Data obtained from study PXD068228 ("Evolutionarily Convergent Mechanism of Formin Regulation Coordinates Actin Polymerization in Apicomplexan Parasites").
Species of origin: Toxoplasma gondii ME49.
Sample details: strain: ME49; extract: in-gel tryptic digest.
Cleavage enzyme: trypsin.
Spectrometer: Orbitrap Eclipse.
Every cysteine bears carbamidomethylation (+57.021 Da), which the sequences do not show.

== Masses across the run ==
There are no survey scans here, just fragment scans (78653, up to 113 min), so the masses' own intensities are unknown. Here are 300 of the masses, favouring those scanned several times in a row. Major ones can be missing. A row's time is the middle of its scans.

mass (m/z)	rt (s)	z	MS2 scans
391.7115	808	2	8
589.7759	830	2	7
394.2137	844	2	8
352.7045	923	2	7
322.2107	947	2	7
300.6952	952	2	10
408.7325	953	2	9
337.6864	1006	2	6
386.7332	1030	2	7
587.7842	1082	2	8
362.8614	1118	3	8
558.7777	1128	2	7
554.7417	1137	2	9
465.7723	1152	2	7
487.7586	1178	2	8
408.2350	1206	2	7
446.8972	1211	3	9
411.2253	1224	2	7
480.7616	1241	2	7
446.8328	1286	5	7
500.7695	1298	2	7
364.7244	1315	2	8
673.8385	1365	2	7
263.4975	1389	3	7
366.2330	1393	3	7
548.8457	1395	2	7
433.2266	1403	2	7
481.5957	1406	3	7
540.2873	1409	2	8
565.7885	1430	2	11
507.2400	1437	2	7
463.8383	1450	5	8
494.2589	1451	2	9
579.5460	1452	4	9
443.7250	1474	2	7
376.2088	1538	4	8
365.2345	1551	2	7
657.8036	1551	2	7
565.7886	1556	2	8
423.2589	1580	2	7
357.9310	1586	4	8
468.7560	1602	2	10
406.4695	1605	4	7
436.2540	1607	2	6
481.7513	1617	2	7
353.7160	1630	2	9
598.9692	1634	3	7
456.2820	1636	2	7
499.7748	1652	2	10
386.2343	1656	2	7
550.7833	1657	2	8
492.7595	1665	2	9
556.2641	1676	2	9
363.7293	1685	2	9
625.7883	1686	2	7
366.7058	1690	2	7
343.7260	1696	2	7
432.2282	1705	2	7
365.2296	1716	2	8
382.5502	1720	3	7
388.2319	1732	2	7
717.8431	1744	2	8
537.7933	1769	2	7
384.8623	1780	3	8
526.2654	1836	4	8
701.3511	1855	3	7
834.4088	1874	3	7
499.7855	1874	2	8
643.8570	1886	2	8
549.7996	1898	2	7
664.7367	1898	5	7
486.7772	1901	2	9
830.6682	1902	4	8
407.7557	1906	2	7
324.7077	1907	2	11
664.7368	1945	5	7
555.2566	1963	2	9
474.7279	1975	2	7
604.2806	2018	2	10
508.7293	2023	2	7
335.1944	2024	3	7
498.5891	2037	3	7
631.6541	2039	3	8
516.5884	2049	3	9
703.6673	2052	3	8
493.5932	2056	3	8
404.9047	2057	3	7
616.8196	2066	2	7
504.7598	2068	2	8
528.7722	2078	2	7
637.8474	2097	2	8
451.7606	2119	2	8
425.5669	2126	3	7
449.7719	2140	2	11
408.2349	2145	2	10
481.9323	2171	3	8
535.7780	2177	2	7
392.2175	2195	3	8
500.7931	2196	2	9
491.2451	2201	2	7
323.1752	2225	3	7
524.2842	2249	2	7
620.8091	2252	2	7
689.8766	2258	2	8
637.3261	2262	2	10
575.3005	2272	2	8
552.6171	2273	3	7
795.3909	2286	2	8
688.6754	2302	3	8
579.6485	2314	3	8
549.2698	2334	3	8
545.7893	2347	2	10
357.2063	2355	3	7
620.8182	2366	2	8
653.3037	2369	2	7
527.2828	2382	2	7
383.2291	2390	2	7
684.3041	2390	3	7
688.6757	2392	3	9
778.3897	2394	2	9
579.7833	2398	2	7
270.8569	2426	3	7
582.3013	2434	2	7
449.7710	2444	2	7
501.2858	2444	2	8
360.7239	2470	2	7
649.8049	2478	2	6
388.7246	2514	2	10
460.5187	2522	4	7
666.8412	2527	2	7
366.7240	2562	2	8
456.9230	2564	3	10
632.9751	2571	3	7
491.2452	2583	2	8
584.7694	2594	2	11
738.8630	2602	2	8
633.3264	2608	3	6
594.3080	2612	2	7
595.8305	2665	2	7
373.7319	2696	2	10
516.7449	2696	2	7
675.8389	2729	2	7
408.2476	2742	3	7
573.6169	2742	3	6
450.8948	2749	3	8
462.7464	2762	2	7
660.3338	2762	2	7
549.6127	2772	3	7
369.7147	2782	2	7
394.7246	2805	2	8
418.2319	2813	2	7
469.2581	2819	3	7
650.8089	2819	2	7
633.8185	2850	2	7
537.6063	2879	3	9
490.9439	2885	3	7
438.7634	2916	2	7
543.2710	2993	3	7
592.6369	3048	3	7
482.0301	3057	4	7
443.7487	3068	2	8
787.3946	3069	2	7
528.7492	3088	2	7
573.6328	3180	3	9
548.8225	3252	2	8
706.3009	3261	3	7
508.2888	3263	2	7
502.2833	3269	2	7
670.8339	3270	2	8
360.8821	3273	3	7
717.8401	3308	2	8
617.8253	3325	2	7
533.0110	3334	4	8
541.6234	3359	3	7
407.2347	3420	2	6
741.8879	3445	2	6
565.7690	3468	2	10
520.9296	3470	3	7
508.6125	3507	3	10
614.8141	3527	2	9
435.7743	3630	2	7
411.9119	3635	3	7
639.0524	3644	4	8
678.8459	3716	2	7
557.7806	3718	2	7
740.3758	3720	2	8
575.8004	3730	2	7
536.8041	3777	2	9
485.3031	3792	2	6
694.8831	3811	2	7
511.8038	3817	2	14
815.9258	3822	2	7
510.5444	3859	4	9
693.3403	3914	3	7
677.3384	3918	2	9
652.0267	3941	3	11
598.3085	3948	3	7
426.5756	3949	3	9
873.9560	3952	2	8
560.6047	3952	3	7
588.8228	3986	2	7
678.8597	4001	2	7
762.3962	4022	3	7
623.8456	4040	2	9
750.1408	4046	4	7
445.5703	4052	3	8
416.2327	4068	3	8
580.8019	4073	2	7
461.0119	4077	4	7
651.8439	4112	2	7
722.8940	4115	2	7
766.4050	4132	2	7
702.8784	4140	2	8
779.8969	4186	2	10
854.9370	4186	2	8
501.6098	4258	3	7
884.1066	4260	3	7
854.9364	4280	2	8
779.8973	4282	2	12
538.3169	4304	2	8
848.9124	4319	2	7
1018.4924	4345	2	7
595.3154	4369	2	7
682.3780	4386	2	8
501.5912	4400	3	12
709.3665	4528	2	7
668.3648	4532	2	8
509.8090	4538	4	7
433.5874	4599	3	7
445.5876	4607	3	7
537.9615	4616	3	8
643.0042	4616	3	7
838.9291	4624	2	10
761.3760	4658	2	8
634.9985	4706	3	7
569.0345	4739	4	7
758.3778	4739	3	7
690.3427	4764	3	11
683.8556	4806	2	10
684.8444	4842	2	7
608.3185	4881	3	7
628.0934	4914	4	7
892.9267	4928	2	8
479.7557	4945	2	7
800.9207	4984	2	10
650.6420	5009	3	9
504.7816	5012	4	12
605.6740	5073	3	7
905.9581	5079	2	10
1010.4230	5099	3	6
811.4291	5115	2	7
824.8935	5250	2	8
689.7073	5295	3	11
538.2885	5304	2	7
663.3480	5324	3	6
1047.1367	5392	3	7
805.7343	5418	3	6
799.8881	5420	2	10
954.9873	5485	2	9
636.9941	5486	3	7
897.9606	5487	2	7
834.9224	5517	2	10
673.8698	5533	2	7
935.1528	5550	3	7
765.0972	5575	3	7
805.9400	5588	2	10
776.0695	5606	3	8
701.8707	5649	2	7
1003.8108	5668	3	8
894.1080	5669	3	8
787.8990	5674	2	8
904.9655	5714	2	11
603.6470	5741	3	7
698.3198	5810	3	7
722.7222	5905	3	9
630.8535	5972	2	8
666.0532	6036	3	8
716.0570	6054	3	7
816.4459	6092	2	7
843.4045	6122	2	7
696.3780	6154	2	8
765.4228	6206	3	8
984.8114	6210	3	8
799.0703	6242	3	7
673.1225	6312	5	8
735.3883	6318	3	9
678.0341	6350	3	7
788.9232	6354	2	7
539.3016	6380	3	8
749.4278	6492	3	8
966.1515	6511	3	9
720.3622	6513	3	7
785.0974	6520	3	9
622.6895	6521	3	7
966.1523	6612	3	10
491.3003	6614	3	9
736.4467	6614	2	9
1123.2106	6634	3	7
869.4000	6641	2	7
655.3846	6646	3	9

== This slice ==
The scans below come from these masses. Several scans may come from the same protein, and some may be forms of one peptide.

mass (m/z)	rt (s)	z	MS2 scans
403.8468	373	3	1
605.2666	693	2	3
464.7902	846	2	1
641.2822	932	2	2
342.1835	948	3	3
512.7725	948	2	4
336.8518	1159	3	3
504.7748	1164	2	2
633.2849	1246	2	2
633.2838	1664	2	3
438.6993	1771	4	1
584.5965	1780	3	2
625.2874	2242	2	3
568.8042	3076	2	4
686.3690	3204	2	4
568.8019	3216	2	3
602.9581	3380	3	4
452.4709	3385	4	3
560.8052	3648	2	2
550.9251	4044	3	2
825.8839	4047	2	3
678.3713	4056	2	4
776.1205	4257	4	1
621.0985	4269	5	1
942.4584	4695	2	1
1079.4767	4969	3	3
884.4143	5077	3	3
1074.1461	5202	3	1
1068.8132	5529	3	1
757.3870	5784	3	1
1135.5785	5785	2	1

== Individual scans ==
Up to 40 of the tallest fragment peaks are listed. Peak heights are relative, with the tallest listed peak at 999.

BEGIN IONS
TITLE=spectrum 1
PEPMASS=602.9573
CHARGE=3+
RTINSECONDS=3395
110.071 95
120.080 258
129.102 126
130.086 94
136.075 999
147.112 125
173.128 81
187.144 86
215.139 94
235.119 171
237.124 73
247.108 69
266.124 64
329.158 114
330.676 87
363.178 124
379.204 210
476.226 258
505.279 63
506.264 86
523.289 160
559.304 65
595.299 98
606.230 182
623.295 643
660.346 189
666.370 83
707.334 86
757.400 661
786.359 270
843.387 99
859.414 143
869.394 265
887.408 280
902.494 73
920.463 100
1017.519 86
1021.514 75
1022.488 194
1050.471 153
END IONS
Proposed peptides:
#1 RGDFFYTYPHQFTK (0.99)
Source protein: Alpha-carbonic anhydrase domain-containing protein (TGME49_297070, S8FBC4)
Fragment annotation: 110.071 immonium H, 120.080 immonium F, 129.102 y1-H2O+, 130.086 y1-NH3+, 136.075 immonium Y, 147.112 y1+, 235.119 internal PH, 266.124 internal HQ, 329.158 b3+, 330.676 y5++, 363.178 internal PHQ, 379.204 y6++, 476.226 b4+, 505.279 y4-H2O+, 506.264 y4-NH3+, 523.289 y4+, 595.299 a5+, 623.295 b5+, 660.346 y5+, 757.400 y6+, 786.359 b6+, 859.414 a7+, 869.394 b7-H2O+, 887.408 b7+, 920.463 y7+, 1021.514 y8+, 1050.471 b8+

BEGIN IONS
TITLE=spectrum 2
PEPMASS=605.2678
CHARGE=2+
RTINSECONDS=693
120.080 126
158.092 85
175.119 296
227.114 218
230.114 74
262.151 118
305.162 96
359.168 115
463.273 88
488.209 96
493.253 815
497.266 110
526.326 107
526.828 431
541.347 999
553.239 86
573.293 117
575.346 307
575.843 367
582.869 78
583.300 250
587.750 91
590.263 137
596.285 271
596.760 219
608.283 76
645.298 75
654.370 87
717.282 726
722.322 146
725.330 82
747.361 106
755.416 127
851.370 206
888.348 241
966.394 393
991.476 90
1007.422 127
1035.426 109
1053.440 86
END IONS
Proposed peptides:
#1 SRDENDGNFR (0.99)
Source protein: Alpha-carbonic anhydrase domain-containing protein (TGME49_297070, S8FBC4)
Fragment annotation: 120.080 immonium F, 158.092 y1-NH3+, 175.119 y1+, 227.114 b2-NH3+, 305.162 y2-NH3+, 359.168 b3+, 488.209 b4+, 493.253 y4+, 553.239 y9-NH3++, 590.263 y5-H2O+, 596.760 p-NH3++, 608.283 y5+, 717.282 b6+, 722.322 y6+, 851.370 y7+, 888.348 b8+, 966.394 y8+, 1007.422 a9+, 1035.426 b9+

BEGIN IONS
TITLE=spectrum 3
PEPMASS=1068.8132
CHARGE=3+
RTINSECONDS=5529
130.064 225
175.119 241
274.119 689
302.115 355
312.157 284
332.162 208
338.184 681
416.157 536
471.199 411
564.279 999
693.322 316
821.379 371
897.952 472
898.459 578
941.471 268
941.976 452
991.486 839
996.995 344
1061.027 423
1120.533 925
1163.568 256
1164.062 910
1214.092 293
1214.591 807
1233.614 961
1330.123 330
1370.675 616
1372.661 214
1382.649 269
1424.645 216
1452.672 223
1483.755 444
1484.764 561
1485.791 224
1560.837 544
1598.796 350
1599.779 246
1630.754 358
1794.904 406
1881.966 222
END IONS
Proposed peptides:
#1 DWGGMCATGMQQSPVDLHIEGLQEPEYR (0.99)
Source protein: Alpha-carbonic anhydrase domain-containing protein (TGME49_297070, S8FBC4)
Fragment annotation: 175.119 y1+, 274.119 a2+, 302.115 b2+, 312.157 internal PVD, 338.184 y2+, 416.157 b4+, 564.279 y4+, 693.322 y5+, 821.379 y6+, 897.952 y15++, 898.459 y15++ M+1, 941.471 y16++, 941.976 y16++ M+1, 991.486 y8+, 996.995 y17-NH3++, 1061.027 y18-NH3++, 1120.533 y9+, 1163.568 y20++, 1214.092 y21++, 1214.591 y21++ M+1, 1233.614 y10+, 1370.675 y11+, 1483.755 y12+, 1484.764 y12+ M+1, 1598.796 y13+, 1794.904 y15+

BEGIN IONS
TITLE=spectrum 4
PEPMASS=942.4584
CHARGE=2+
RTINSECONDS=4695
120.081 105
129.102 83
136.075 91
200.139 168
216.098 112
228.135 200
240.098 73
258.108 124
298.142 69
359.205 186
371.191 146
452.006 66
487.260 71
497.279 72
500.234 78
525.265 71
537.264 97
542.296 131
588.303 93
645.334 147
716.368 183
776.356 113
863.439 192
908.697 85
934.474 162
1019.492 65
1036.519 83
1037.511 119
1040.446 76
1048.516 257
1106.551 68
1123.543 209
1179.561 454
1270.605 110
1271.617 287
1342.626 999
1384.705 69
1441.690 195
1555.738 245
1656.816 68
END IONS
Proposed peptides:
#1 NLTNVYMNAFAGTQPSR (0.99)
Source protein: Alpha-carbonic anhydrase domain-containing protein (TGME49_297070, S8FBC4)
Fragment annotation: 120.081 immonium F, 136.075 immonium Y, 200.139 a2+, 216.098 internal TN, 228.135 b2+, 359.205 y3+, 487.260 y4+, 525.265 b5-NH3+, 542.296 b5+, 645.334 y6+, 716.368 y7+, 863.439 y8+, 934.474 y9+, 1048.516 y10+, 1179.561 y11+, 1342.626 y12+, 1441.690 y13+, 1555.738 y14+

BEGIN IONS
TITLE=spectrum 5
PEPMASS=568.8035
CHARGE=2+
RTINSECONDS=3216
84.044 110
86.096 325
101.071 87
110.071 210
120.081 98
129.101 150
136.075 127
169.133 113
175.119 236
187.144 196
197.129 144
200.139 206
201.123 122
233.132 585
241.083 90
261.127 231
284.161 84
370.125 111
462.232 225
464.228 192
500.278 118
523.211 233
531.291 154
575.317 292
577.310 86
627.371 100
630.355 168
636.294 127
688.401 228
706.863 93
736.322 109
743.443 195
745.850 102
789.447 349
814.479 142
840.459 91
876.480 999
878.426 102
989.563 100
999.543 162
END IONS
Proposed peptides:
#1 M[+15.9949]LSTLLSAER (0.99)
Source protein: Alpha-carbonic anhydrase domain-containing protein (TGME49_297070, S8FBC4)
Fragment annotation: 84.044 immonium E-H2O, 86.096 immonium L/I, 175.119 y1+, 197.129 b2-CH4SO+, 201.123 internal LS, 233.132 a2+, 261.127 b2+, 284.161 b3-CH4SO+, 462.232 y4+, 575.317 y5+, 688.401 y6+, 789.447 y7+, 876.480 y8+, 989.563 y9+

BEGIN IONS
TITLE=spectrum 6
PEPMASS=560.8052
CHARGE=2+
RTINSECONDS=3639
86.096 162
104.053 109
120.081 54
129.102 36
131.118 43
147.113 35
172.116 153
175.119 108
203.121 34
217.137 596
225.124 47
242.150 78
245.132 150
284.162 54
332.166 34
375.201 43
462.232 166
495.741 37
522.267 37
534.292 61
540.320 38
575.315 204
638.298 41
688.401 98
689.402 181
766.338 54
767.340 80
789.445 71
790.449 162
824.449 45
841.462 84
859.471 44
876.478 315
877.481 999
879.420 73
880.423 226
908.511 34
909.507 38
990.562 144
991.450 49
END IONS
Compared with scan 5, this peptide measures about 16.00 Da lighter. Shared peaks include that scan's y1+, y4+, y5+, y6+, y7+ and y8+. Shifted by that mass: scan 5's b2+ to 245.132.
Proposed peptides:
#1 MLSTLLSAER (0.99)
Source protein: Alpha-carbonic anhydrase domain-containing protein (TGME49_297070, S8FBC4)
Fragment annotation: 86.096 immonium L/I, 104.053 immonium M, 175.119 y1+, 217.137 a2+, 245.132 b2+, 332.166 b3+, 375.201 y3+, 462.232 y4+, 575.315 y5+, 688.401 y6+, 789.445 y7+, 876.478 y8+

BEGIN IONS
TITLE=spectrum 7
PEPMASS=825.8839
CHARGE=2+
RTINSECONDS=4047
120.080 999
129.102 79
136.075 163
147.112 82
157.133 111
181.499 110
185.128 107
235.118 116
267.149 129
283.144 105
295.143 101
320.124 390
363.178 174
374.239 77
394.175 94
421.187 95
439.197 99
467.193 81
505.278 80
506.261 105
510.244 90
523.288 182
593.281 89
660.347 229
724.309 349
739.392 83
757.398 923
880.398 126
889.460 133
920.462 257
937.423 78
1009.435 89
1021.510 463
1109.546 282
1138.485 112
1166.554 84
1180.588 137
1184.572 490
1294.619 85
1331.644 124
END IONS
Against scan 1, the neutral mass is about 156.10 Da lighter. Shared peaks include scan 1's y1+, y4+, y5+, y6+, y7+ and y8+. Shifted by that mass: that scan's b4+ to 320.124 (b3+ here), b5+ to 467.193 (b4+ here).
Proposed peptides:
#1 GDFFYTYPHQFTK (0.99)
Source protein: Alpha-carbonic anhydrase domain-containing protein (TGME49_297070, S8FBC4)
Fragment annotation: 120.080 immonium F, 129.102 y1-H2O+, 136.075 immonium Y, 147.112 y1+, 235.118 internal PH, 267.149 internal FF-CO, 295.143 internal FF, 320.124 b3+, 363.178 internal PHQ, 439.197 a4+, 467.193 b4+, 505.278 y4-H2O+, 506.261 y4-NH3+, 510.244 internal PHQF, 523.288 y4+, 660.347 y5+, 739.392 y6-H2O+, 757.398 y6+, 920.462 y7+, 1021.510 y8+, 1166.554 y9-H2O+, 1184.572 y9+, 1331.644 y10+
Another precursor seems to contribute: ALATNAGYDATDILNK, charge 2, m/z 825.92; its peaks: 185.128 b2+, 374.239 y3+, 889.460 y8+, 1109.546 y10+, 1180.588 y11+, 1294.619 y12+

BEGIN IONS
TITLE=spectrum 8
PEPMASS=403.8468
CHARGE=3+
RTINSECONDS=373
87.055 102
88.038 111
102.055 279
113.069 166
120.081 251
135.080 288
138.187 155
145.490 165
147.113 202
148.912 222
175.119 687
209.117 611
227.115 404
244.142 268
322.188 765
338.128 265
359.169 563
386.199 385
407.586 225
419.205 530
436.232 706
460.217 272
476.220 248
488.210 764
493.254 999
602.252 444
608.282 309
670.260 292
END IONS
The same neutral mass as scan 2, in a different charge state, but 5 min earlier. Shared peaks include that scan's b3+, b4+, y1+, y4+ and y5+.
Proposed peptides:
#1 SRDENDGNFR (0.99)
Source protein: Alpha-carbonic anhydrase domain-containing protein (TGME49_297070, S8FBC4)
Fragment annotation: 87.055 immonium N, 88.038 immonium D, 102.055 immonium E, 120.081 immonium F, 175.119 y1+, 227.115 b2-NH3+, 244.142 b2+, 322.188 y2+, 359.169 b3+, 419.205 y3-NH3+, 436.232 y3+, 460.217 a4+, 488.210 b4+, 493.254 y4+, 602.252 b5+, 608.282 y5+

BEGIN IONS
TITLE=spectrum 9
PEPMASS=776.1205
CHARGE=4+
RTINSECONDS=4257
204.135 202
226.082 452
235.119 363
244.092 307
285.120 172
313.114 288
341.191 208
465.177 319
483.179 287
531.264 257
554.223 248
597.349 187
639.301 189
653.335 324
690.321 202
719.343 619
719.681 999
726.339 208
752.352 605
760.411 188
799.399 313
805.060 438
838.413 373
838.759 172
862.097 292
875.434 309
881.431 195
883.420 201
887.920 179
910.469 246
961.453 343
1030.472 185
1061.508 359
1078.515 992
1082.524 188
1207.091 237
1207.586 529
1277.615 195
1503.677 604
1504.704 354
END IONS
Proposed peptides:
#1 ENSSTAVGSIPHFSALPESEWDYKQHGK (0.90)
Source protein: Alpha-carbonic anhydrase domain-containing protein (TGME49_297070, S8FBC4)
Fragment annotation: 204.135 y2+, 226.082 b2-H2O+, 235.119 internal PH, 244.092 b2+, 313.114 b3-H2O+, 341.191 y3+, 465.177 internal WDY, 531.264 y8++, 597.349 y5+, 639.301 y10++, 719.343 y18+++, 719.681 y18+++ M+1, 752.352 y12++, 760.411 y6+, 805.060 y21+++, 875.434 y7+, 887.920 y15++, 961.453 y16++, 1061.508 y8+, 1078.515 y18++, 1207.091 y21++, 1207.586 y21++ M+1, 1277.615 y10+, 1503.677 y12+

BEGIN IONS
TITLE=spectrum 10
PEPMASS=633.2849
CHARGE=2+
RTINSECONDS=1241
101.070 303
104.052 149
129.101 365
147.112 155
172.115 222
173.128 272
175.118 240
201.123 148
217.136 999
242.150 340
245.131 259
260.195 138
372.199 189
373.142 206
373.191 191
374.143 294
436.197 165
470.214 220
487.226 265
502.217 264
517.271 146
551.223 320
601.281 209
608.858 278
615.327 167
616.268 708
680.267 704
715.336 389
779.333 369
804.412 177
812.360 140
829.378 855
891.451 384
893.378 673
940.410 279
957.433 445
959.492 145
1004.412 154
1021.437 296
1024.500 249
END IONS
Proposed peptides:
#1 MLQNVEDNM[+15.9949]R (0.99)
Source protein: Alpha-carbonic anhydrase domain-containing protein (TGME49_297070, S8FBC4)
Fragment annotation: 101.070 immonium Q, 104.052 immonium M, 175.118 y1+, 217.136 a2+, 242.150 internal LQ, 245.131 b2+, 372.199 y3-CH4SO+, 373.191 b3+, 436.197 y3+, 487.226 b4+, 502.217 y8-H2O++, 551.223 y4+, 601.281 p-CH4SO++, 616.268 y5-CH4SO+, 680.267 y5+, 715.336 b6+, 779.333 y6+, 812.360 b7-H2O+, 829.378 y7-CH4SO+, 893.378 y7+, 957.433 y8-CH4SO+, 1004.412 y8-NH3+, 1021.437 y8+

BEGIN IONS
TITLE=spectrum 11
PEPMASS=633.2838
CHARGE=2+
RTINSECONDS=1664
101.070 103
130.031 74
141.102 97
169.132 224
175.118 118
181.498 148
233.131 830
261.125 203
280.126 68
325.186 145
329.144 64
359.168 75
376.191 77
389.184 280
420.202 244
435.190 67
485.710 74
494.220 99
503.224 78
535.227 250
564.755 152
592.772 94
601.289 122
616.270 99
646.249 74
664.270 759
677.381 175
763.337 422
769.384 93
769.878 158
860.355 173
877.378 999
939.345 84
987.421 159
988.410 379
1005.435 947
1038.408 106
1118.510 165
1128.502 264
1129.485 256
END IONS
Proposed peptides:
#1 M[+15.9949]LQNVEDNMR (0.99)
Source protein: Alpha-carbonic anhydrase domain-containing protein (TGME49_297070, S8FBC4)
Fragment annotation: 101.070 immonium Q, 175.118 y1+, 233.131 a2+, 261.125 b2+, 325.186 b3-CH4SO+, 389.184 b3+, 420.202 y3+, 494.220 y8-H2O++, 503.224 b4+, 535.227 y4+, 664.270 y5+, 763.337 y6+, 860.355 y7-NH3+, 877.378 y7+, 987.421 y8-H2O+, 988.410 y8-NH3+, 1005.435 y8+, 1118.510 y9+

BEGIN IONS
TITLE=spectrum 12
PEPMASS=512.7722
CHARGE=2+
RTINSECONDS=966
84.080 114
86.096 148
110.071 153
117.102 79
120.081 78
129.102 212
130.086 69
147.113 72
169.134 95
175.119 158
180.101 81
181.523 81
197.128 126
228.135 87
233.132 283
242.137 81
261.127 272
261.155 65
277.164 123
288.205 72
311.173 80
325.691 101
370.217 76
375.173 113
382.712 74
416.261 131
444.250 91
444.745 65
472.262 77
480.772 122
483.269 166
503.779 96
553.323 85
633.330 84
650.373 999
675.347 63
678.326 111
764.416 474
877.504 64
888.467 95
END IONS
Proposed peptides:
#1 M[+15.9949]LNPHQLR (0.99)
Source protein: Alpha-carbonic anhydrase domain-containing protein (TGME49_297070, S8FBC4)
Fragment annotation: 86.096 immonium L/I, 110.071 immonium H, 175.119 y1+, 197.128 b2-CH4SO+, 228.135 internal LN, 233.132 a2+, 261.127 b2+, 277.164 y4++, 288.205 y2+, 311.173 b3-CH4SO+, 325.691 y5++, 375.173 b3+, 382.712 y6++, 416.261 y3+, 480.772 p-CH4SO++, 553.323 y4+, 650.373 y5+, 764.416 y6+, 877.504 y7+

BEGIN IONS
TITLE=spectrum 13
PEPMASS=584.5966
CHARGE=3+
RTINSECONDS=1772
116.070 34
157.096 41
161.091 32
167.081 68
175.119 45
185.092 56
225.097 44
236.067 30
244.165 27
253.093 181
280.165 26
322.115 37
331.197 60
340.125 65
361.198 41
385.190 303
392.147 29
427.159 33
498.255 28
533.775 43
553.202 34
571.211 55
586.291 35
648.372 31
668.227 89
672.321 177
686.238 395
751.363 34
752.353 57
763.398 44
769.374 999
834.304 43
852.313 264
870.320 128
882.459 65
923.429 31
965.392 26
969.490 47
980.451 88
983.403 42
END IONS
Proposed peptides:
#1 DHSSGSDPSLPSSHWR (0.99)
Source protein: Alpha-carbonic anhydrase domain-containing protein (TGME49_297070, S8FBC4)
Fragment annotation: 157.096 internal PS-CO, 167.081 internal PS-H2O, 175.119 y1+, 185.092 internal PS, 225.097 a2+, 253.093 b2+, 322.115 b3-H2O+, 340.125 b3+, 361.198 y2+, 385.190 y6++, 392.147 b8++, 427.159 b4+, 498.255 y3+, 533.775 y9++, 553.202 b6-H2O+, 571.211 b6+, 668.227 b7-H2O+, 672.321 y5+, 686.238 b7+, 751.363 y6-H2O+, 752.353 y6-NH3+, 769.374 y6+, 852.313 b9-H2O+, 870.320 b9+, 882.459 y7+, 965.392 b10-H2O+, 969.490 y8+, 983.403 b10+

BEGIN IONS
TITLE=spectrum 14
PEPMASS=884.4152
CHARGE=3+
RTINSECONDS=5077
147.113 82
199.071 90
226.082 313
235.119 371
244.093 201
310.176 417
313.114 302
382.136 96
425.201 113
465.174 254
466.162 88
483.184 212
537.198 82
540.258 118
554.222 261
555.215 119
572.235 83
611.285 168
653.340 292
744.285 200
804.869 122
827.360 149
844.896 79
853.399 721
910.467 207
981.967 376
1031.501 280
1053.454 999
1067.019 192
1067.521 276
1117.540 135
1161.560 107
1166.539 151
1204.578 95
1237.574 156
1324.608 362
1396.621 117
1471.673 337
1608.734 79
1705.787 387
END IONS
Relative to scan 9, this peptide measures about 450.23 Da lighter. Shared peaks include that scan's b2+. Moved by the same mass, divided by the ion's charge: that scan's y6+ to 310.176 (y2+ here), y7+ to 425.201 (y3+ here), y8+ to 611.285 (y4+ here), y12+ to 1053.454 (y8+ here), y18++ to 853.399 (y14++ here).
Proposed peptides:
#1 ENSSTAVGSIPHFSALPESEWDYK (0.99)
Source protein: Alpha-carbonic anhydrase domain-containing protein (TGME49_297070, S8FBC4)
Fragment annotation: 147.113 y1+, 226.082 b2-H2O+, 235.119 internal PH, 244.093 b2+, 310.176 y2+, 313.114 b3-H2O+, 425.201 y3+, 465.174 internal WDY, 540.258 internal PHFSA, 572.235 b6-H2O+, 611.285 y4+, 653.340 internal PHFSAL, 744.285 internal PESEWD, 804.869 y13++, 827.360 y6+, 853.399 y14++, 981.967 y17++, 1031.501 y18++, 1053.454 y8+, 1067.019 y19++, 1067.521 y19++ M+1, 1117.540 y20++, 1166.539 y9+, 1204.578 y22++, 1237.574 y10+, 1324.608 y11+, 1471.673 y12+, 1608.734 y13+, 1705.787 y14+

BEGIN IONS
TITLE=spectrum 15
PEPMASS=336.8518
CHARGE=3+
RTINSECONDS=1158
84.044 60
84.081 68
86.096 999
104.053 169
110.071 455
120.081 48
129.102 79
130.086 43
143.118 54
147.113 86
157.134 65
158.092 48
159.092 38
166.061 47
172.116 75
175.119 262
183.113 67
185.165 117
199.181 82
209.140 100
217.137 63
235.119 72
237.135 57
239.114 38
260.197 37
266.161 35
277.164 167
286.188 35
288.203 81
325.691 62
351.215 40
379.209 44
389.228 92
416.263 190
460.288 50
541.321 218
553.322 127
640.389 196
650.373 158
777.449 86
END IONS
Compared with scan 12, this peptide measures about 16.00 Da lighter. Recurring here: scan 12's y1+, y2+, y3+, y4+, y4++, y5+ and y5++.
Proposed peptides:
#1 MLNPHQLR (0.99)
Source protein: Alpha-carbonic anhydrase domain-containing protein (TGME49_297070, S8FBC4)
Fragment annotation: 84.044 immonium Q-NH3, 86.096 immonium L/I, 104.053 immonium M, 110.071 immonium H, 158.092 y1-NH3+, 175.119 y1+, 217.137 a2+, 235.119 internal PH, 277.164 y4++, 288.203 y2+, 325.691 y5++, 379.209 internal HQL, 416.263 y3+, 553.322 y4+, 650.373 y5+

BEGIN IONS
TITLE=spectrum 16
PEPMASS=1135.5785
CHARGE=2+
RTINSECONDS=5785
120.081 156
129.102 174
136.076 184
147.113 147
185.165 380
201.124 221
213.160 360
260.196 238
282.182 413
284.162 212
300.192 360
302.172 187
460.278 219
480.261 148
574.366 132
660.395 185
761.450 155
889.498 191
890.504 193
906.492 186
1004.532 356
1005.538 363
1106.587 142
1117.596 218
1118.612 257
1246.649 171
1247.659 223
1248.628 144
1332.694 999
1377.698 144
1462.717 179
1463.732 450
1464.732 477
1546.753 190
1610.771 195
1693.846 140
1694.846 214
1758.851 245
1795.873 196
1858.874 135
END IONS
Proposed peptides:
#1 VISLTFM[+15.9949]SEELDQTSLAELK (0.99)
Source protein: Alpha-carbonic anhydrase domain-containing protein (TGME49_297070, S8FBC4)
Fragment annotation: 120.081 immonium F, 129.102 y1-H2O+, 147.113 y1+, 185.165 a2+, 201.124 internal IS, 213.160 b2+, 260.196 y2+, 282.182 b3-H2O+, 284.162 internal SLT-H2O, 300.192 b3+, 302.172 internal SLT, 460.278 y4+, 660.395 y6+, 761.450 y7+, 889.498 y8+, 890.504 y8+ M+1, 1004.532 y9+, 1005.538 y9+ M+1, 1117.596 y10+, 1246.649 y11+, 1247.659 y11+ M+1, 1248.628 b11-H2O+, 1462.717 y13+, 1610.771 b14+

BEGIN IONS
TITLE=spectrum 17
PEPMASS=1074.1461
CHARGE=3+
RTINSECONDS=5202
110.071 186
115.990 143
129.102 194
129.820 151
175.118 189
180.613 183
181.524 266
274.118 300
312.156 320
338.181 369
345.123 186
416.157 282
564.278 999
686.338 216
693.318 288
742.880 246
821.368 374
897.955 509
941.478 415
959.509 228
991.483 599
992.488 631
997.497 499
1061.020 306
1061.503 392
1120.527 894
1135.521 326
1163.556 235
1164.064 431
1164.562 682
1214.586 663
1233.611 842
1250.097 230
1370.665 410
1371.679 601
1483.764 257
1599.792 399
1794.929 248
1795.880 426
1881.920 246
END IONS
Against scan 3, this peptide measures about 16.00 Da heavier. Recurring here: scan 3's y9+, y10+, y11+, y12+, y15+, y15++, y16++ and y20++.
Proposed peptides:
#1 DWGGM[+15.9949]CATGMQQSPVDLHIEGLQEPEYR (0.90)
#2 DWGGMCATGM[+15.9949]QQSPVDLHIEGLQEPEYR (0.10)
Too few site-determining ions to place the modification firmly.
Source protein: Alpha-carbonic anhydrase domain-containing protein (TGME49_297070, S8FBC4)
Fragment annotation (top candidate): 110.071 immonium H, 175.118 y1+, 274.118 a2+, 312.156 internal PVD, 338.181 y2+, 416.157 b4+, 564.278 y4+, 693.318 y5+, 821.368 y6+, 897.955 y15++, 941.478 y16++, 991.483 y8+, 992.488 y8+ M+1, 1061.020 y18-NH3++, 1120.527 y9+, 1163.556 y20++, 1164.064 y20++ M+1, 1164.562 y20++ M+2, 1233.611 y10+, 1370.665 y11+, 1371.679 y11+ M+1, 1483.764 y12+, 1794.929 y15+, 1881.920 y16+

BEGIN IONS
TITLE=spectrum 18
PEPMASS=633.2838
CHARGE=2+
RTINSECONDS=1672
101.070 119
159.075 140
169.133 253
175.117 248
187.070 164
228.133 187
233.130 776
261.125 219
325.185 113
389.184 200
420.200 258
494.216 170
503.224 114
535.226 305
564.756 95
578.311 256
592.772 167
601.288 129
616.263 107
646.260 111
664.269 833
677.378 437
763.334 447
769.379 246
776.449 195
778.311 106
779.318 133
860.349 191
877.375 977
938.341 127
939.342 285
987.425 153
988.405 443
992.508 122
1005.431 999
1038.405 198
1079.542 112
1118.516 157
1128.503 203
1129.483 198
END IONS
The same precursor as scan 11 and at about the same time. Recurring here: that scan's y1+, y3+, y4+, y5+, y6+, y7+, y8+ and y9+.
Proposed peptides:
#1 M[+15.9949]LQNVEDNMR (0.99)
Source protein: Alpha-carbonic anhydrase domain-containing protein (TGME49_297070, S8FBC4)
Fragment annotation: 101.070 immonium Q, 175.117 y1+, 233.130 a2+, 261.125 b2+, 325.185 b3-CH4SO+, 389.184 b3+, 420.200 y3+, 494.216 y8-H2O++, 503.224 b4+, 535.226 y4+, 646.260 y5-H2O+, 664.269 y5+, 763.334 y6+, 860.349 y7-NH3+, 877.375 y7+, 987.425 y8-H2O+, 988.405 y8-NH3+, 1005.431 y8+, 1118.516 y9+

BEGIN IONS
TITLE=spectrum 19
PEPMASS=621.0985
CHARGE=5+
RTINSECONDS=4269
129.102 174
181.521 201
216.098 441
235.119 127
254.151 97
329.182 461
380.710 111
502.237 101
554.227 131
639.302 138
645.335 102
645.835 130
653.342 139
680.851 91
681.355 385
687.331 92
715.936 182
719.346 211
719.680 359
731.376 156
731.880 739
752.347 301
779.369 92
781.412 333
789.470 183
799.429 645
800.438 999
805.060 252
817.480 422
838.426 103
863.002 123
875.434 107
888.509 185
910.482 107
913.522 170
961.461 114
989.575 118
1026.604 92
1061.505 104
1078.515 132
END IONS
The same neutral mass as scan 9, in a different charge state and at about the same time. Shared peaks include scan 9's y7+, y10++, y12++, y16++, y18++, y18+++ and y21+++.
Proposed peptides:
#1 ENSSTAVGSIPHFSALPESEWDYKQHGK (0.90)
Source protein: Alpha-carbonic anhydrase domain-containing protein (TGME49_297070, S8FBC4)
Fragment annotation: 129.102 y1-H2O+, 216.098 a2+, 329.182 internal TAVG, 380.710 y6++, 639.302 y10++, 653.342 internal PHFSAL, 719.346 y18+++, 719.680 y18+++ M+1, 752.347 y12++, 805.060 y21+++, 875.434 y7+, 961.461 y16++, 1078.515 y18++

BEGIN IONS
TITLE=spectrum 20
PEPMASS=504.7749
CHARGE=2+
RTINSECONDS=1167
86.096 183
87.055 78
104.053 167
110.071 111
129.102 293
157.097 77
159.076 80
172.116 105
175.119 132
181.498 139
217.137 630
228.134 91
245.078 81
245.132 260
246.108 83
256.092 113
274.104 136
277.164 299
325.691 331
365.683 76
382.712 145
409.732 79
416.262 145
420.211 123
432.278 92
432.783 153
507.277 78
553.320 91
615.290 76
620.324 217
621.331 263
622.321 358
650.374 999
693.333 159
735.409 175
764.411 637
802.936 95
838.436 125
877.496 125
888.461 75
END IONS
The same neutral mass as scan 15, at another charge and at about the same time. The peaks in common include that scan's y1+, y3+, y4+, y4++, y5+ and y5++.
Proposed peptides:
#1 MLNPHQLR (0.99)
Source protein: Alpha-carbonic anhydrase domain-containing protein (TGME49_297070, S8FBC4)
Fragment annotation: 86.096 immonium L/I, 87.055 immonium N, 104.053 immonium M, 110.071 immonium H, 175.119 y1+, 217.137 a2+, 228.134 internal LN, 245.132 b2+, 277.164 y4++, 325.691 y5++, 382.712 y6++, 416.262 y3+, 553.320 y4+, 650.374 y5+, 764.411 y6+, 877.496 y7+

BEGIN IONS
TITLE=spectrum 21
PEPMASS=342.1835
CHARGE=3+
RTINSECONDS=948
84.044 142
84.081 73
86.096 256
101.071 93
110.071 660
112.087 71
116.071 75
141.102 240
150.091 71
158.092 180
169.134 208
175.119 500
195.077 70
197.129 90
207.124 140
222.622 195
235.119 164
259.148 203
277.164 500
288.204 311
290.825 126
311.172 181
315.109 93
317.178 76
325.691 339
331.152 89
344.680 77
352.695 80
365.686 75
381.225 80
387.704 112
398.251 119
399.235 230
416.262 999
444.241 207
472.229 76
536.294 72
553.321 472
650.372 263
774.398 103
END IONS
Same neutral mass as scan 12, at another charge and at about the same time. Shared peaks include that scan's y1+, y2+, y3+, y4+, y4++, y5+ and y5++.
Proposed peptides:
#1 M[+15.9949]LNPHQLR (0.99)
Source protein: Alpha-carbonic anhydrase domain-containing protein (TGME49_297070, S8FBC4)
Fragment annotation: 84.044 immonium Q-NH3, 86.096 immonium L/I, 101.071 immonium Q, 110.071 immonium H, 112.087 immonium R-NH3, 158.092 y1-NH3+, 175.119 y1+, 197.129 b2-CH4SO+, 207.124 internal PH-CO, 235.119 internal PH, 277.164 y4++, 288.204 y2+, 311.172 b3-CH4SO+, 317.178 y5-NH3++, 325.691 y5++, 398.251 y3-H2O+, 399.235 y3-NH3+, 416.262 y3+, 536.294 y4-NH3+, 553.321 y4+, 650.372 y5+

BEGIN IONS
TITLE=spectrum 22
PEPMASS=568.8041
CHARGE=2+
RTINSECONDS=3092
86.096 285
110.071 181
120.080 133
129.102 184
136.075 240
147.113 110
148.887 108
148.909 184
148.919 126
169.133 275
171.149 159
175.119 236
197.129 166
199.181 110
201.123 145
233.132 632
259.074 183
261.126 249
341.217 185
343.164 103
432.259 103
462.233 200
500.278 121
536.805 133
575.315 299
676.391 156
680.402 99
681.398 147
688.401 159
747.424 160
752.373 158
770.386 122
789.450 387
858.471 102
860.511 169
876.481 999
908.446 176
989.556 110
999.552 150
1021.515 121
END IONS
Same precursor as scan 5, but 2 min earlier. Recurring here: that scan's b2+, y1+, y4+, y5+, y6+, y7+, y8+ and y9+.
Proposed peptides:
#1 M[+15.9949]LSTLLSAER (0.99)
Source protein: Alpha-carbonic anhydrase domain-containing protein (TGME49_297070, S8FBC4)
Fragment annotation: 86.096 immonium L/I, 175.119 y1+, 197.129 b2-CH4SO+, 201.123 internal LS, 233.132 a2+, 261.126 b2+, 462.233 y4+, 536.805 p-CH4SO++, 575.315 y5+, 688.401 y6+, 789.450 y7+, 858.471 y8-H2O+, 876.481 y8+, 989.556 y9+

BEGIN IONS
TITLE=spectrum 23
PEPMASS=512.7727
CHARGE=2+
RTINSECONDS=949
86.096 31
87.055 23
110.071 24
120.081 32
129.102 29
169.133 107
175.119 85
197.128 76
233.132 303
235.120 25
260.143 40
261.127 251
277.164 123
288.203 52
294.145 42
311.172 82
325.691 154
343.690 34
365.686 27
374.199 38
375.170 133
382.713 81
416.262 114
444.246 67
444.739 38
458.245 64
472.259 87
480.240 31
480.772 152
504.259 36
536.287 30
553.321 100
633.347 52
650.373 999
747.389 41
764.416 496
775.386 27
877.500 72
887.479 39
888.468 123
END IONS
The same precursor as scan 12 and at about the same time. Shared peaks include that scan's y3+, y4+, y4++, y5+, y5++, y6+, y6++ and y7+.
Proposed peptides:
#1 M[+15.9949]LNPHQLR (0.99)
Source protein: Alpha-carbonic anhydrase domain-containing protein (TGME49_297070, S8FBC4)
Fragment annotation: 86.096 immonium L/I, 87.055 immonium N, 110.071 immonium H, 175.119 y1+, 197.128 b2-CH4SO+, 233.132 a2+, 235.120 internal PH, 261.127 b2+, 277.164 y4++, 288.203 y2+, 311.172 b3-CH4SO+, 325.691 y5++, 374.199 y6-NH3++, 375.170 b3+, 382.713 y6++, 416.262 y3+, 480.772 p-CH4SO++, 504.259 p-NH3++, 553.321 y4+, 633.347 y5-NH3+, 650.373 y5+, 747.389 y6-NH3+, 764.416 y6+, 877.500 y7+

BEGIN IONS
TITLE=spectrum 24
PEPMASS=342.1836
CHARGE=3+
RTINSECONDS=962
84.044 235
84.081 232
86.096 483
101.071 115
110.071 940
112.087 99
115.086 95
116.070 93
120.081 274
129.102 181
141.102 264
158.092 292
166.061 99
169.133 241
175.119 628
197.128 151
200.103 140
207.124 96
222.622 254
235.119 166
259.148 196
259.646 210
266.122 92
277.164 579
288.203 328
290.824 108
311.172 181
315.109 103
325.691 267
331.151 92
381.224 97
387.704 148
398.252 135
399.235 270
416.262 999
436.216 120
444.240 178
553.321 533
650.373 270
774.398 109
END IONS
Same precursor as scan 21 and at about the same time. Recurring here: that scan's y1+, y2+, y3+, y4+, y4++, y5+ and y5++.
Proposed peptides:
#1 M[+15.9949]LNPHQLR (0.99)
Source protein: Alpha-carbonic anhydrase domain-containing protein (TGME49_297070, S8FBC4)
Fragment annotation: 84.044 immonium Q-NH3, 86.096 immonium L/I, 101.071 immonium Q, 110.071 immonium H, 112.087 immonium R-NH3, 158.092 y1-NH3+, 175.119 y1+, 197.128 b2-CH4SO+, 207.124 internal PH-CO, 235.119 internal PH, 277.164 y4++, 288.203 y2+, 311.172 b3-CH4SO+, 325.691 y5++, 398.252 y3-H2O+, 399.235 y3-NH3+, 416.262 y3+, 553.321 y4+, 650.373 y5+

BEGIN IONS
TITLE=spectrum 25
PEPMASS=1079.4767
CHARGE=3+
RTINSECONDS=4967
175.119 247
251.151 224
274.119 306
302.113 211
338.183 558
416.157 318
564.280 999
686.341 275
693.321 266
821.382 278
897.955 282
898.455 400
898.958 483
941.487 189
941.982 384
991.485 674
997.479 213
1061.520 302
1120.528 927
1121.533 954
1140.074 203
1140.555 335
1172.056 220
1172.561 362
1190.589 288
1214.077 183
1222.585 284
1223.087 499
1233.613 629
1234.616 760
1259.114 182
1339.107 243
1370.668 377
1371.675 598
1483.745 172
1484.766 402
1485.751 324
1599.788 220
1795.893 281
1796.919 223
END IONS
Against scan 17, this peptide measures about 15.99 Da heavier. The peaks in common include that scan's y5+, y6+, y8+, y9+, y10+, y11+, y12+ and y15++.
Proposed peptides:
#1 DWGGM[+15.9949]CATGM[+15.9949]QQSPVDLHIEGLQEPEYR (0.99)
Source protein: Alpha-carbonic anhydrase domain-containing protein (TGME49_297070, S8FBC4)
Fragment annotation: 175.119 y1+, 251.151 internal LH, 274.119 a2+, 302.113 b2+, 338.183 y2+, 416.157 b4+, 564.280 y4+, 693.321 y5+, 821.382 y6+, 897.955 y15++, 898.455 y15++ M+1, 898.958 y15++ M+2, 991.485 y8+, 1120.528 y9+, 1121.533 y9+ M+1, 1233.613 y10+, 1234.616 y10+ M+1, 1370.668 y11+, 1371.675 y11+ M+1, 1483.745 y12+

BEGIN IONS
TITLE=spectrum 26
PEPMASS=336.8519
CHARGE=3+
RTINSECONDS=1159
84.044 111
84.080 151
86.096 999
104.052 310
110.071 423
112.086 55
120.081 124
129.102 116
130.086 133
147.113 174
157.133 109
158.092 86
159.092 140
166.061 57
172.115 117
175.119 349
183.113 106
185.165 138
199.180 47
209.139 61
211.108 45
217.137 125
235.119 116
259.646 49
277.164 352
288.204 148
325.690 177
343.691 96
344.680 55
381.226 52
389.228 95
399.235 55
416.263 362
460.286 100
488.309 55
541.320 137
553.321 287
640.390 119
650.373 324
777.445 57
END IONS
Same precursor as scan 15 and at about the same time. The peaks in common include scan 15's y1+, y2+, y3+, y4+, y4++, y5+ and y5++.
Proposed peptides:
#1 MLNPHQLR (0.99)
Source protein: Alpha-carbonic anhydrase domain-containing protein (TGME49_297070, S8FBC4)
Fragment annotation: 84.044 immonium Q-NH3, 86.096 immonium L/I, 104.052 immonium M, 110.071 immonium H, 112.086 immonium R-NH3, 158.092 y1-NH3+, 175.119 y1+, 217.137 a2+, 235.119 internal PH, 277.164 y4++, 288.204 y2+, 325.690 y5++, 399.235 y3-NH3+, 416.263 y3+, 553.321 y4+, 650.373 y5+

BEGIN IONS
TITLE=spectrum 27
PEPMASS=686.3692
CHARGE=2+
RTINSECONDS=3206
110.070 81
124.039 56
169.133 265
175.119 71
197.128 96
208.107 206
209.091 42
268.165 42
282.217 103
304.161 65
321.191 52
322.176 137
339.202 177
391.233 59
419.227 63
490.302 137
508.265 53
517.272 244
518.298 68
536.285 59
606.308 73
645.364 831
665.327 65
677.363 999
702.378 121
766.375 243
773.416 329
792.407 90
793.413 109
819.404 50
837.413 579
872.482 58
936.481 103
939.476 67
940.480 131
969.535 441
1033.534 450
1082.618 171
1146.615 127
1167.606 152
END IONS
Proposed peptides:
#1 QPLPVATETM[+15.9949]LR (0.99)
Source protein: Alpha-carbonic anhydrase domain-containing protein (TGME49_297070, S8FBC4)
Fragment annotation: 169.133 internal PV-CO, 175.119 y1+, 197.128 internal PV, 208.107 b2-H2O+, 209.091 b2-NH3+, 268.165 internal PVA, 321.191 b3-H2O+, 322.176 b3-NH3+, 339.202 b3+, 419.227 b4-NH3+, 508.265 y9-H2O++, 517.272 y9++, 518.298 b5-NH3+, 536.285 y4+, 665.327 y5+, 677.363 p-H2O++, 702.378 y6-CH4SO+, 766.375 y6+, 773.416 y7-CH4SO+, 819.404 y7-H2O+, 837.413 y7+, 872.482 y8-CH4SO+, 936.481 y8+, 969.535 y9-CH4SO+, 1033.534 y9+, 1082.618 y10-CH4SO+, 1146.615 y10+

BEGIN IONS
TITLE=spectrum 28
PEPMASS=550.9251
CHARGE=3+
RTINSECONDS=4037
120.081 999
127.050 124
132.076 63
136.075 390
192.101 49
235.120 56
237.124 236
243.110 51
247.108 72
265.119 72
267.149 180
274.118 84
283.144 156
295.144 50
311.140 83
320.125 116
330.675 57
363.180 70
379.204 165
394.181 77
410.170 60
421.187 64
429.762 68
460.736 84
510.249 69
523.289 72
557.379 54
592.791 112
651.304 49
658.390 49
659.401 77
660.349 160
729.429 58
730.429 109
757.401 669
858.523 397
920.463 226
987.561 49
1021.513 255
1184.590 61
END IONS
Same neutral mass as scan 7, at another charge and at about the same time. Recurring here: that scan's b3+, y4+, y5+, y6+, y7+ and y8+.
Proposed peptides:
#1 GDFFYTYPHQFTK (0.99)
Source protein: Alpha-carbonic anhydrase domain-containing protein (TGME49_297070, S8FBC4)
Fragment annotation: 120.081 immonium F, 136.075 immonium Y, 235.120 internal PH, 237.124 internal YT-CO, 247.108 internal YT-H2O, 265.119 internal YT, 267.149 internal FF-CO, 283.144 internal FY-CO, 295.144 internal FF, 311.140 internal FY, 320.125 b3+, 330.675 y5++, 363.180 internal PHQ, 379.204 y6++, 410.170 internal DFF, 460.736 y7++, 510.249 internal PHQF, 523.289 y4+, 592.791 y9++, 660.349 y5+, 757.401 y6+, 920.463 y7+, 1021.513 y8+

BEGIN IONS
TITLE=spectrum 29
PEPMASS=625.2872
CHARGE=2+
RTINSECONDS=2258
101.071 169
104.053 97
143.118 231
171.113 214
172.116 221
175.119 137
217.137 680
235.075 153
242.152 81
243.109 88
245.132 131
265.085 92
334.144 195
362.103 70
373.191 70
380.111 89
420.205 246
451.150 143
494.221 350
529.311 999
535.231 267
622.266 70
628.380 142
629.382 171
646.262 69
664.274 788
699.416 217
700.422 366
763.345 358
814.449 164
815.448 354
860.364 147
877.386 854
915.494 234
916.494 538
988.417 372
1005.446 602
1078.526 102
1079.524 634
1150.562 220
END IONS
Against scan 11, the neutral mass is about 15.99 Da lighter. Shared peaks include scan 11's y1+, y3+, y4+, y5+, y6+, y7+ and y8+. Shifted by that mass: scan 11's b2+ to 245.132, b3+ to 373.191.
Proposed peptides:
#1 MLQNVEDNMR (0.99)
Source protein: Alpha-carbonic anhydrase domain-containing protein (TGME49_297070, S8FBC4)
Fragment annotation: 101.071 immonium Q, 104.053 immonium M, 175.119 y1+, 217.137 a2+, 242.152 internal LQ, 243.109 internal QN, 245.132 b2+, 373.191 b3+, 420.205 y3+, 494.221 y8-H2O++, 535.231 y4+, 646.262 y5-H2O+, 664.274 y5+, 763.345 y6+, 860.364 y7-NH3+, 877.386 y7+, 988.417 y8-NH3+, 1005.446 y8+

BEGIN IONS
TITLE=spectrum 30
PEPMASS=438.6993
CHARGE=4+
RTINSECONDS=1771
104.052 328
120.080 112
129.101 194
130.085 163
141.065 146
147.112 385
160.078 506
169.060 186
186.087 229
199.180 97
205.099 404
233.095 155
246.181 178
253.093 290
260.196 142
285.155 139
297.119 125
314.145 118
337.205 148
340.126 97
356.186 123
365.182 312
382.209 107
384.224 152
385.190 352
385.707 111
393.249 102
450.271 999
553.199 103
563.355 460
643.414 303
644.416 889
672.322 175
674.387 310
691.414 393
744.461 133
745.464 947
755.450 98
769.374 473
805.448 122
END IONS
The same neutral mass as scan 13, at another charge and at about the same time. The peaks in common include that scan's b2+, b3+, y5+, y6+ and y6++.
Proposed peptides:
#1 DHSSGSDPSLPSSHWR (0.90)
Source protein: Alpha-carbonic anhydrase domain-containing protein (TGME49_297070, S8FBC4)
Fragment annotation: 253.093 b2+, 340.126 b3+, 356.186 y9+++, 385.190 y6++, 553.199 b6-H2O+, 672.322 y5+, 769.374 y6+

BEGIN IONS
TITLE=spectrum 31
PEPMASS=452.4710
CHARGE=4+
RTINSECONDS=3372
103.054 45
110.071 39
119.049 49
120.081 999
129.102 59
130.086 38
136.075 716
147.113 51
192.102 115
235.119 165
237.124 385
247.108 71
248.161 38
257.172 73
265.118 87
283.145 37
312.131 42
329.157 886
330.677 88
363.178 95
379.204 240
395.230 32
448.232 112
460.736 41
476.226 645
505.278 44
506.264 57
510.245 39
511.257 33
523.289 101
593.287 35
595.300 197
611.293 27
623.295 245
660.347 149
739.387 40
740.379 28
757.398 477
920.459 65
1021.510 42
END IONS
Same neutral mass as scan 1, in a different charge state and at about the same time. Shared peaks include scan 1's y1+, y4+, y5+, y5++, y6+, y6++, y7+ and y8+.
Proposed peptides:
#1 RGDFFYTYPHQFTK (0.99)
Source protein: Alpha-carbonic anhydrase domain-containing protein (TGME49_297070, S8FBC4)
Fragment annotation: 110.071 immonium H, 120.081 immonium F, 129.102 y1-H2O+, 130.086 y1-NH3+, 136.075 immonium Y, 147.113 y1+, 235.119 internal PH, 237.124 internal YT-CO, 247.108 internal YT-H2O, 248.161 y2+, 265.118 internal YT, 312.131 b3-NH3+, 329.157 b3+, 330.677 y5++, 363.178 internal PHQ, 379.204 y6++, 395.230 y3+, 448.232 a4+, 460.736 y7++, 476.226 b4+, 505.278 y4-H2O+, 506.264 y4-NH3+, 510.245 internal PHQF, 511.257 y8++, 523.289 y4+, 595.300 a5+, 611.293 internal PHQFT, 623.295 b5+, 660.347 y5+, 739.387 y6-H2O+, 740.379 y6-NH3+, 757.398 y6+, 920.459 y7+, 1021.510 y8+

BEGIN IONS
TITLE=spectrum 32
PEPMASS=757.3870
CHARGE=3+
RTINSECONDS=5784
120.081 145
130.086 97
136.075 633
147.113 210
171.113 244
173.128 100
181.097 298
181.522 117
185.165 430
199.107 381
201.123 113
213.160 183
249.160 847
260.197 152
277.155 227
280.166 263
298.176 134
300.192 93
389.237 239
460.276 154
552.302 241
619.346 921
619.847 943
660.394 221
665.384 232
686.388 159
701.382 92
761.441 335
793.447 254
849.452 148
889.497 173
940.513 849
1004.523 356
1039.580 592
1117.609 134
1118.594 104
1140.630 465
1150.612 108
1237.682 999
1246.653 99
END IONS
The same neutral mass as scan 16, in a different charge state and at about the same time. The peaks in common include that scan's y2+, y4+, y6+, y7+, y8+, y9+, y10+ and y11+.
Proposed peptides:
#1 VISLTFM[+15.9949]SEELDQTSLAELK (0.99)
Source protein: Alpha-carbonic anhydrase domain-containing protein (TGME49_297070, S8FBC4)
Fragment annotation: 120.081 immonium F, 130.086 y1-NH3+, 147.113 y1+, 185.165 a2+, 213.160 b2+, 260.197 y2+, 300.192 b3+, 389.237 y3+, 460.276 y4+, 660.394 y6+, 761.441 y7+, 889.497 y8+, 1004.523 y9+, 1117.609 y10+, 1246.653 y11+
Another precursor seems to contribute: IYPTVFQLYLEK, charge 2, m/z 757.42; its peaks: 277.155 b2+, 552.302 y4+, 665.384 y5+, 793.447 y6+, 849.452 b7+, 940.513 y7+, 1039.580 y8+, 1140.630 y9+, 1237.682 y10+

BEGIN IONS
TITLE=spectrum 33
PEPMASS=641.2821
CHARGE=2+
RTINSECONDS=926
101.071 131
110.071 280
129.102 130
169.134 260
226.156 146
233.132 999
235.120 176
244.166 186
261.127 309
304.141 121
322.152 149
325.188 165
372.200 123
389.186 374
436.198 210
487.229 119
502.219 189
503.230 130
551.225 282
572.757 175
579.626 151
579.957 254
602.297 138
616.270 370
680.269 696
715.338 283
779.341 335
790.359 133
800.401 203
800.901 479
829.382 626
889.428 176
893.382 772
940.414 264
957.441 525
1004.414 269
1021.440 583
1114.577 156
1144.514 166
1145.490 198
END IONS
Against scan 10, the neutral mass is about 15.99 Da heavier. Recurring here: that scan's y3+, y4+, y5+, y6+, y7+ and y8+. Shifted by that mass: scan 10's b2+ to 261.127, b3+ to 389.186, b4+ to 503.230.
Proposed peptides:
#1 M[+15.9949]LQNVEDNM[+15.9949]R (0.99)
Source protein: Alpha-carbonic anhydrase domain-containing protein (TGME49_297070, S8FBC4)
Fragment annotation: 101.071 immonium Q, 233.132 a2+, 261.127 b2+, 322.152 y2+, 325.188 b3-CH4SO+, 372.200 y3-CH4SO+, 389.186 b3+, 436.198 y3+, 487.229 y4-CH4SO+, 502.219 y8-H2O++, 503.230 b4+, 551.225 y4+, 602.297 b5+, 616.270 y5-CH4SO+, 680.269 y5+, 715.338 y6-CH4SO+, 779.341 y6+, 829.382 y7-CH4SO+, 893.382 y7+, 957.441 y8-CH4SO+, 1004.414 y8-NH3+, 1021.440 y8+

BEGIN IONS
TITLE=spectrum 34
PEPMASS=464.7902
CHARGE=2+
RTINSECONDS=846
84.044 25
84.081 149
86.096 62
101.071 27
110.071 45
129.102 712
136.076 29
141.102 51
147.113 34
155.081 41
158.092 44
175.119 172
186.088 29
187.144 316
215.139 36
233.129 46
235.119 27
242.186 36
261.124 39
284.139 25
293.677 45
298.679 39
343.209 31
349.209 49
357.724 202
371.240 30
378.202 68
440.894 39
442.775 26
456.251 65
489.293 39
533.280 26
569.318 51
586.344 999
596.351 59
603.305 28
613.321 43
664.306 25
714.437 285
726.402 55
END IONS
Proposed peptides:
#1 TLKPWKR (0.99)
Source protein: Alpha-carbonic anhydrase domain-containing protein (TGME49_297070, S8FBC4)
Fragment annotation: 84.081 immonium K-NH3, 86.096 immonium L/I, 158.092 y1-NH3+, 175.119 y1+, 187.144 a2+, 215.139 b2+, 242.186 internal LK, 284.139 internal PW, 293.677 y4++, 349.209 y5-NH3++, 357.724 y5++, 489.293 y3+, 569.318 y4-NH3+, 586.344 y4+, 714.437 y5+

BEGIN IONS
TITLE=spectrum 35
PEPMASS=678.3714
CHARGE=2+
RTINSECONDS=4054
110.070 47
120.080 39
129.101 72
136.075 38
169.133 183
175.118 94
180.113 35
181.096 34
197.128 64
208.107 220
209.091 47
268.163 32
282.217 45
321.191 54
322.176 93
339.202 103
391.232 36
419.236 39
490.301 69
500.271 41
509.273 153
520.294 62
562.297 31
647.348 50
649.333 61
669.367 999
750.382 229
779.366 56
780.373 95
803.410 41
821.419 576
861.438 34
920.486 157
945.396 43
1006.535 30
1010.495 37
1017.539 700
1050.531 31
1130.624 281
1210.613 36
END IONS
Against scan 27, the neutral mass is about 16.00 Da lighter. Shared peaks include scan 27's b3+ and y1+. Shifted by that mass: that scan's y4+ to 520.294, y5+ to 649.333, y6+ to 750.382, y7+ to 821.419, y8+ to 920.486.
Proposed peptides:
#1 QPLPVATETMLR (0.99)
Source protein: Alpha-carbonic anhydrase domain-containing protein (TGME49_297070, S8FBC4)
Fragment annotation: 169.133 internal PV-CO, 175.118 y1+, 197.128 internal PV, 208.107 b2-H2O+, 209.091 b2-NH3+, 268.163 internal PVA, 321.191 b3-H2O+, 322.176 b3-NH3+, 339.202 b3+, 500.271 y9-H2O++, 509.273 y9++, 520.294 y4+, 649.333 y5+, 669.367 p-H2O++, 750.382 y6+, 803.410 y7-H2O+, 821.419 y7+, 920.486 y8+, 1017.539 y9+, 1050.531 b10-H2O+, 1130.624 y10+

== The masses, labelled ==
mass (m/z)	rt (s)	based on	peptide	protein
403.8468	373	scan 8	SRDENDGNFR	Alpha-carbonic anhydrase domain-containing protein (S8FBC4)
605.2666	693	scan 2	SRDENDGNFR	Alpha-carbonic anhydrase domain-containing protein (S8FBC4)
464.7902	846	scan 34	TLKPWKR	Alpha-carbonic anhydrase domain-containing protein (S8FBC4)
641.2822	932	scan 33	M[+15.9949]LQNVEDNM[+15.9949]R	Alpha-carbonic anhydrase domain-containing protein (S8FBC4)
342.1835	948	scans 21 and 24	M[+15.9949]LNPHQLR	Alpha-carbonic anhydrase domain-containing protein (S8FBC4)
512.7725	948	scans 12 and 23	M[+15.9949]LNPHQLR	Alpha-carbonic anhydrase domain-containing protein (S8FBC4)
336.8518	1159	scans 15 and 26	MLNPHQLR	Alpha-carbonic anhydrase domain-containing protein (S8FBC4)
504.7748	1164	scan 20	MLNPHQLR	Alpha-carbonic anhydrase domain-containing protein (S8FBC4)
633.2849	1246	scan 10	MLQNVEDNM[+15.9949]R	Alpha-carbonic anhydrase domain-containing protein (S8FBC4)
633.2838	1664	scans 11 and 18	M[+15.9949]LQNVEDNMR	Alpha-carbonic anhydrase domain-containing protein (S8FBC4)
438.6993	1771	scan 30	DHSSGSDPSLPSSHWR	Alpha-carbonic anhydrase domain-containing protein (S8FBC4)
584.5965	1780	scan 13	DHSSGSDPSLPSSHWR	Alpha-carbonic anhydrase domain-containing protein (S8FBC4)
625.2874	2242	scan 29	MLQNVEDNMR	Alpha-carbonic anhydrase domain-containing protein (S8FBC4)
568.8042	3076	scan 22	M[+15.9949]LSTLLSAER	Alpha-carbonic anhydrase domain-containing protein (S8FBC4)
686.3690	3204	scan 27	QPLPVATETM[+15.9949]LR	Alpha-carbonic anhydrase domain-containing protein (S8FBC4)
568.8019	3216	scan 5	M[+15.9949]LSTLLSAER	Alpha-carbonic anhydrase domain-containing protein (S8FBC4)
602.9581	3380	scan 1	RGDFFYTYPHQFTK	Alpha-carbonic anhydrase domain-containing protein (S8FBC4)
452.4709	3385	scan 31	RGDFFYTYPHQFTK	Alpha-carbonic anhydrase domain-containing protein (S8FBC4)
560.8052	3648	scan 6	MLSTLLSAER	Alpha-carbonic anhydrase domain-containing protein (S8FBC4)
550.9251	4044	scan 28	GDFFYTYPHQFTK	Alpha-carbonic anhydrase domain-containing protein (S8FBC4)
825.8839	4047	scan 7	GDFFYTYPHQFTK	Alpha-carbonic anhydrase domain-containing protein (S8FBC4)
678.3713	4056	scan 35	QPLPVATETMLR	Alpha-carbonic anhydrase domain-containing protein (S8FBC4)
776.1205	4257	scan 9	ENSSTAVGSIPHFSALPESEWDYKQHGK	Alpha-carbonic anhydrase domain-containing protein (S8FBC4)
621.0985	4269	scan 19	ENSSTAVGSIPHFSALPESEWDYKQHGK	Alpha-carbonic anhydrase domain-containing protein (S8FBC4)
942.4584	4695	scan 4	NLTNVYMNAFAGTQPSR	Alpha-carbonic anhydrase domain-containing protein (S8FBC4)
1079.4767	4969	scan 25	DWGGM[+15.9949]CATGM[+15.9949]QQSPVDLHIEGLQEPEYR	Alpha-carbonic anhydrase domain-containing protein (S8FBC4)
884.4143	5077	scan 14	ENSSTAVGSIPHFSALPESEWDYK	Alpha-carbonic anhydrase domain-containing protein (S8FBC4)
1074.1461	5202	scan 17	DWGGM[+15.9949]CATGMQQSPVDLHIEGLQEPEYR (site uncertain)	Alpha-carbonic anhydrase domain-containing protein (S8FBC4)
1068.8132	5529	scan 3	DWGGMCATGMQQSPVDLHIEGLQEPEYR	Alpha-carbonic anhydrase domain-containing protein (S8FBC4)
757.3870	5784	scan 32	VISLTFM[+15.9949]SEELDQTSLAELK	Alpha-carbonic anhydrase domain-containing protein (S8FBC4)
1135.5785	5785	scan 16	VISLTFM[+15.9949]SEELDQTSLAELK	Alpha-carbonic anhydrase domain-containing protein (S8FBC4)

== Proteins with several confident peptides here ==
- Scans 1, 2, 3, 4, 5, 6, 7, 8, 9, 10, 11, 12, 13, 14, 15, 16, 17, 18, 19, 20, 21, 22, 23, 24, 25, 26, 27, 28, 29, 30, 31, 32, 33, 34 and 35: 14 peptides of Alpha-carbonic anhydrase domain-containing protein (TGME49_297070, S8FBC4). These scans cover residues 101-193, 299-334, 341-350, 406-417 and 421-448 of its 519 residues.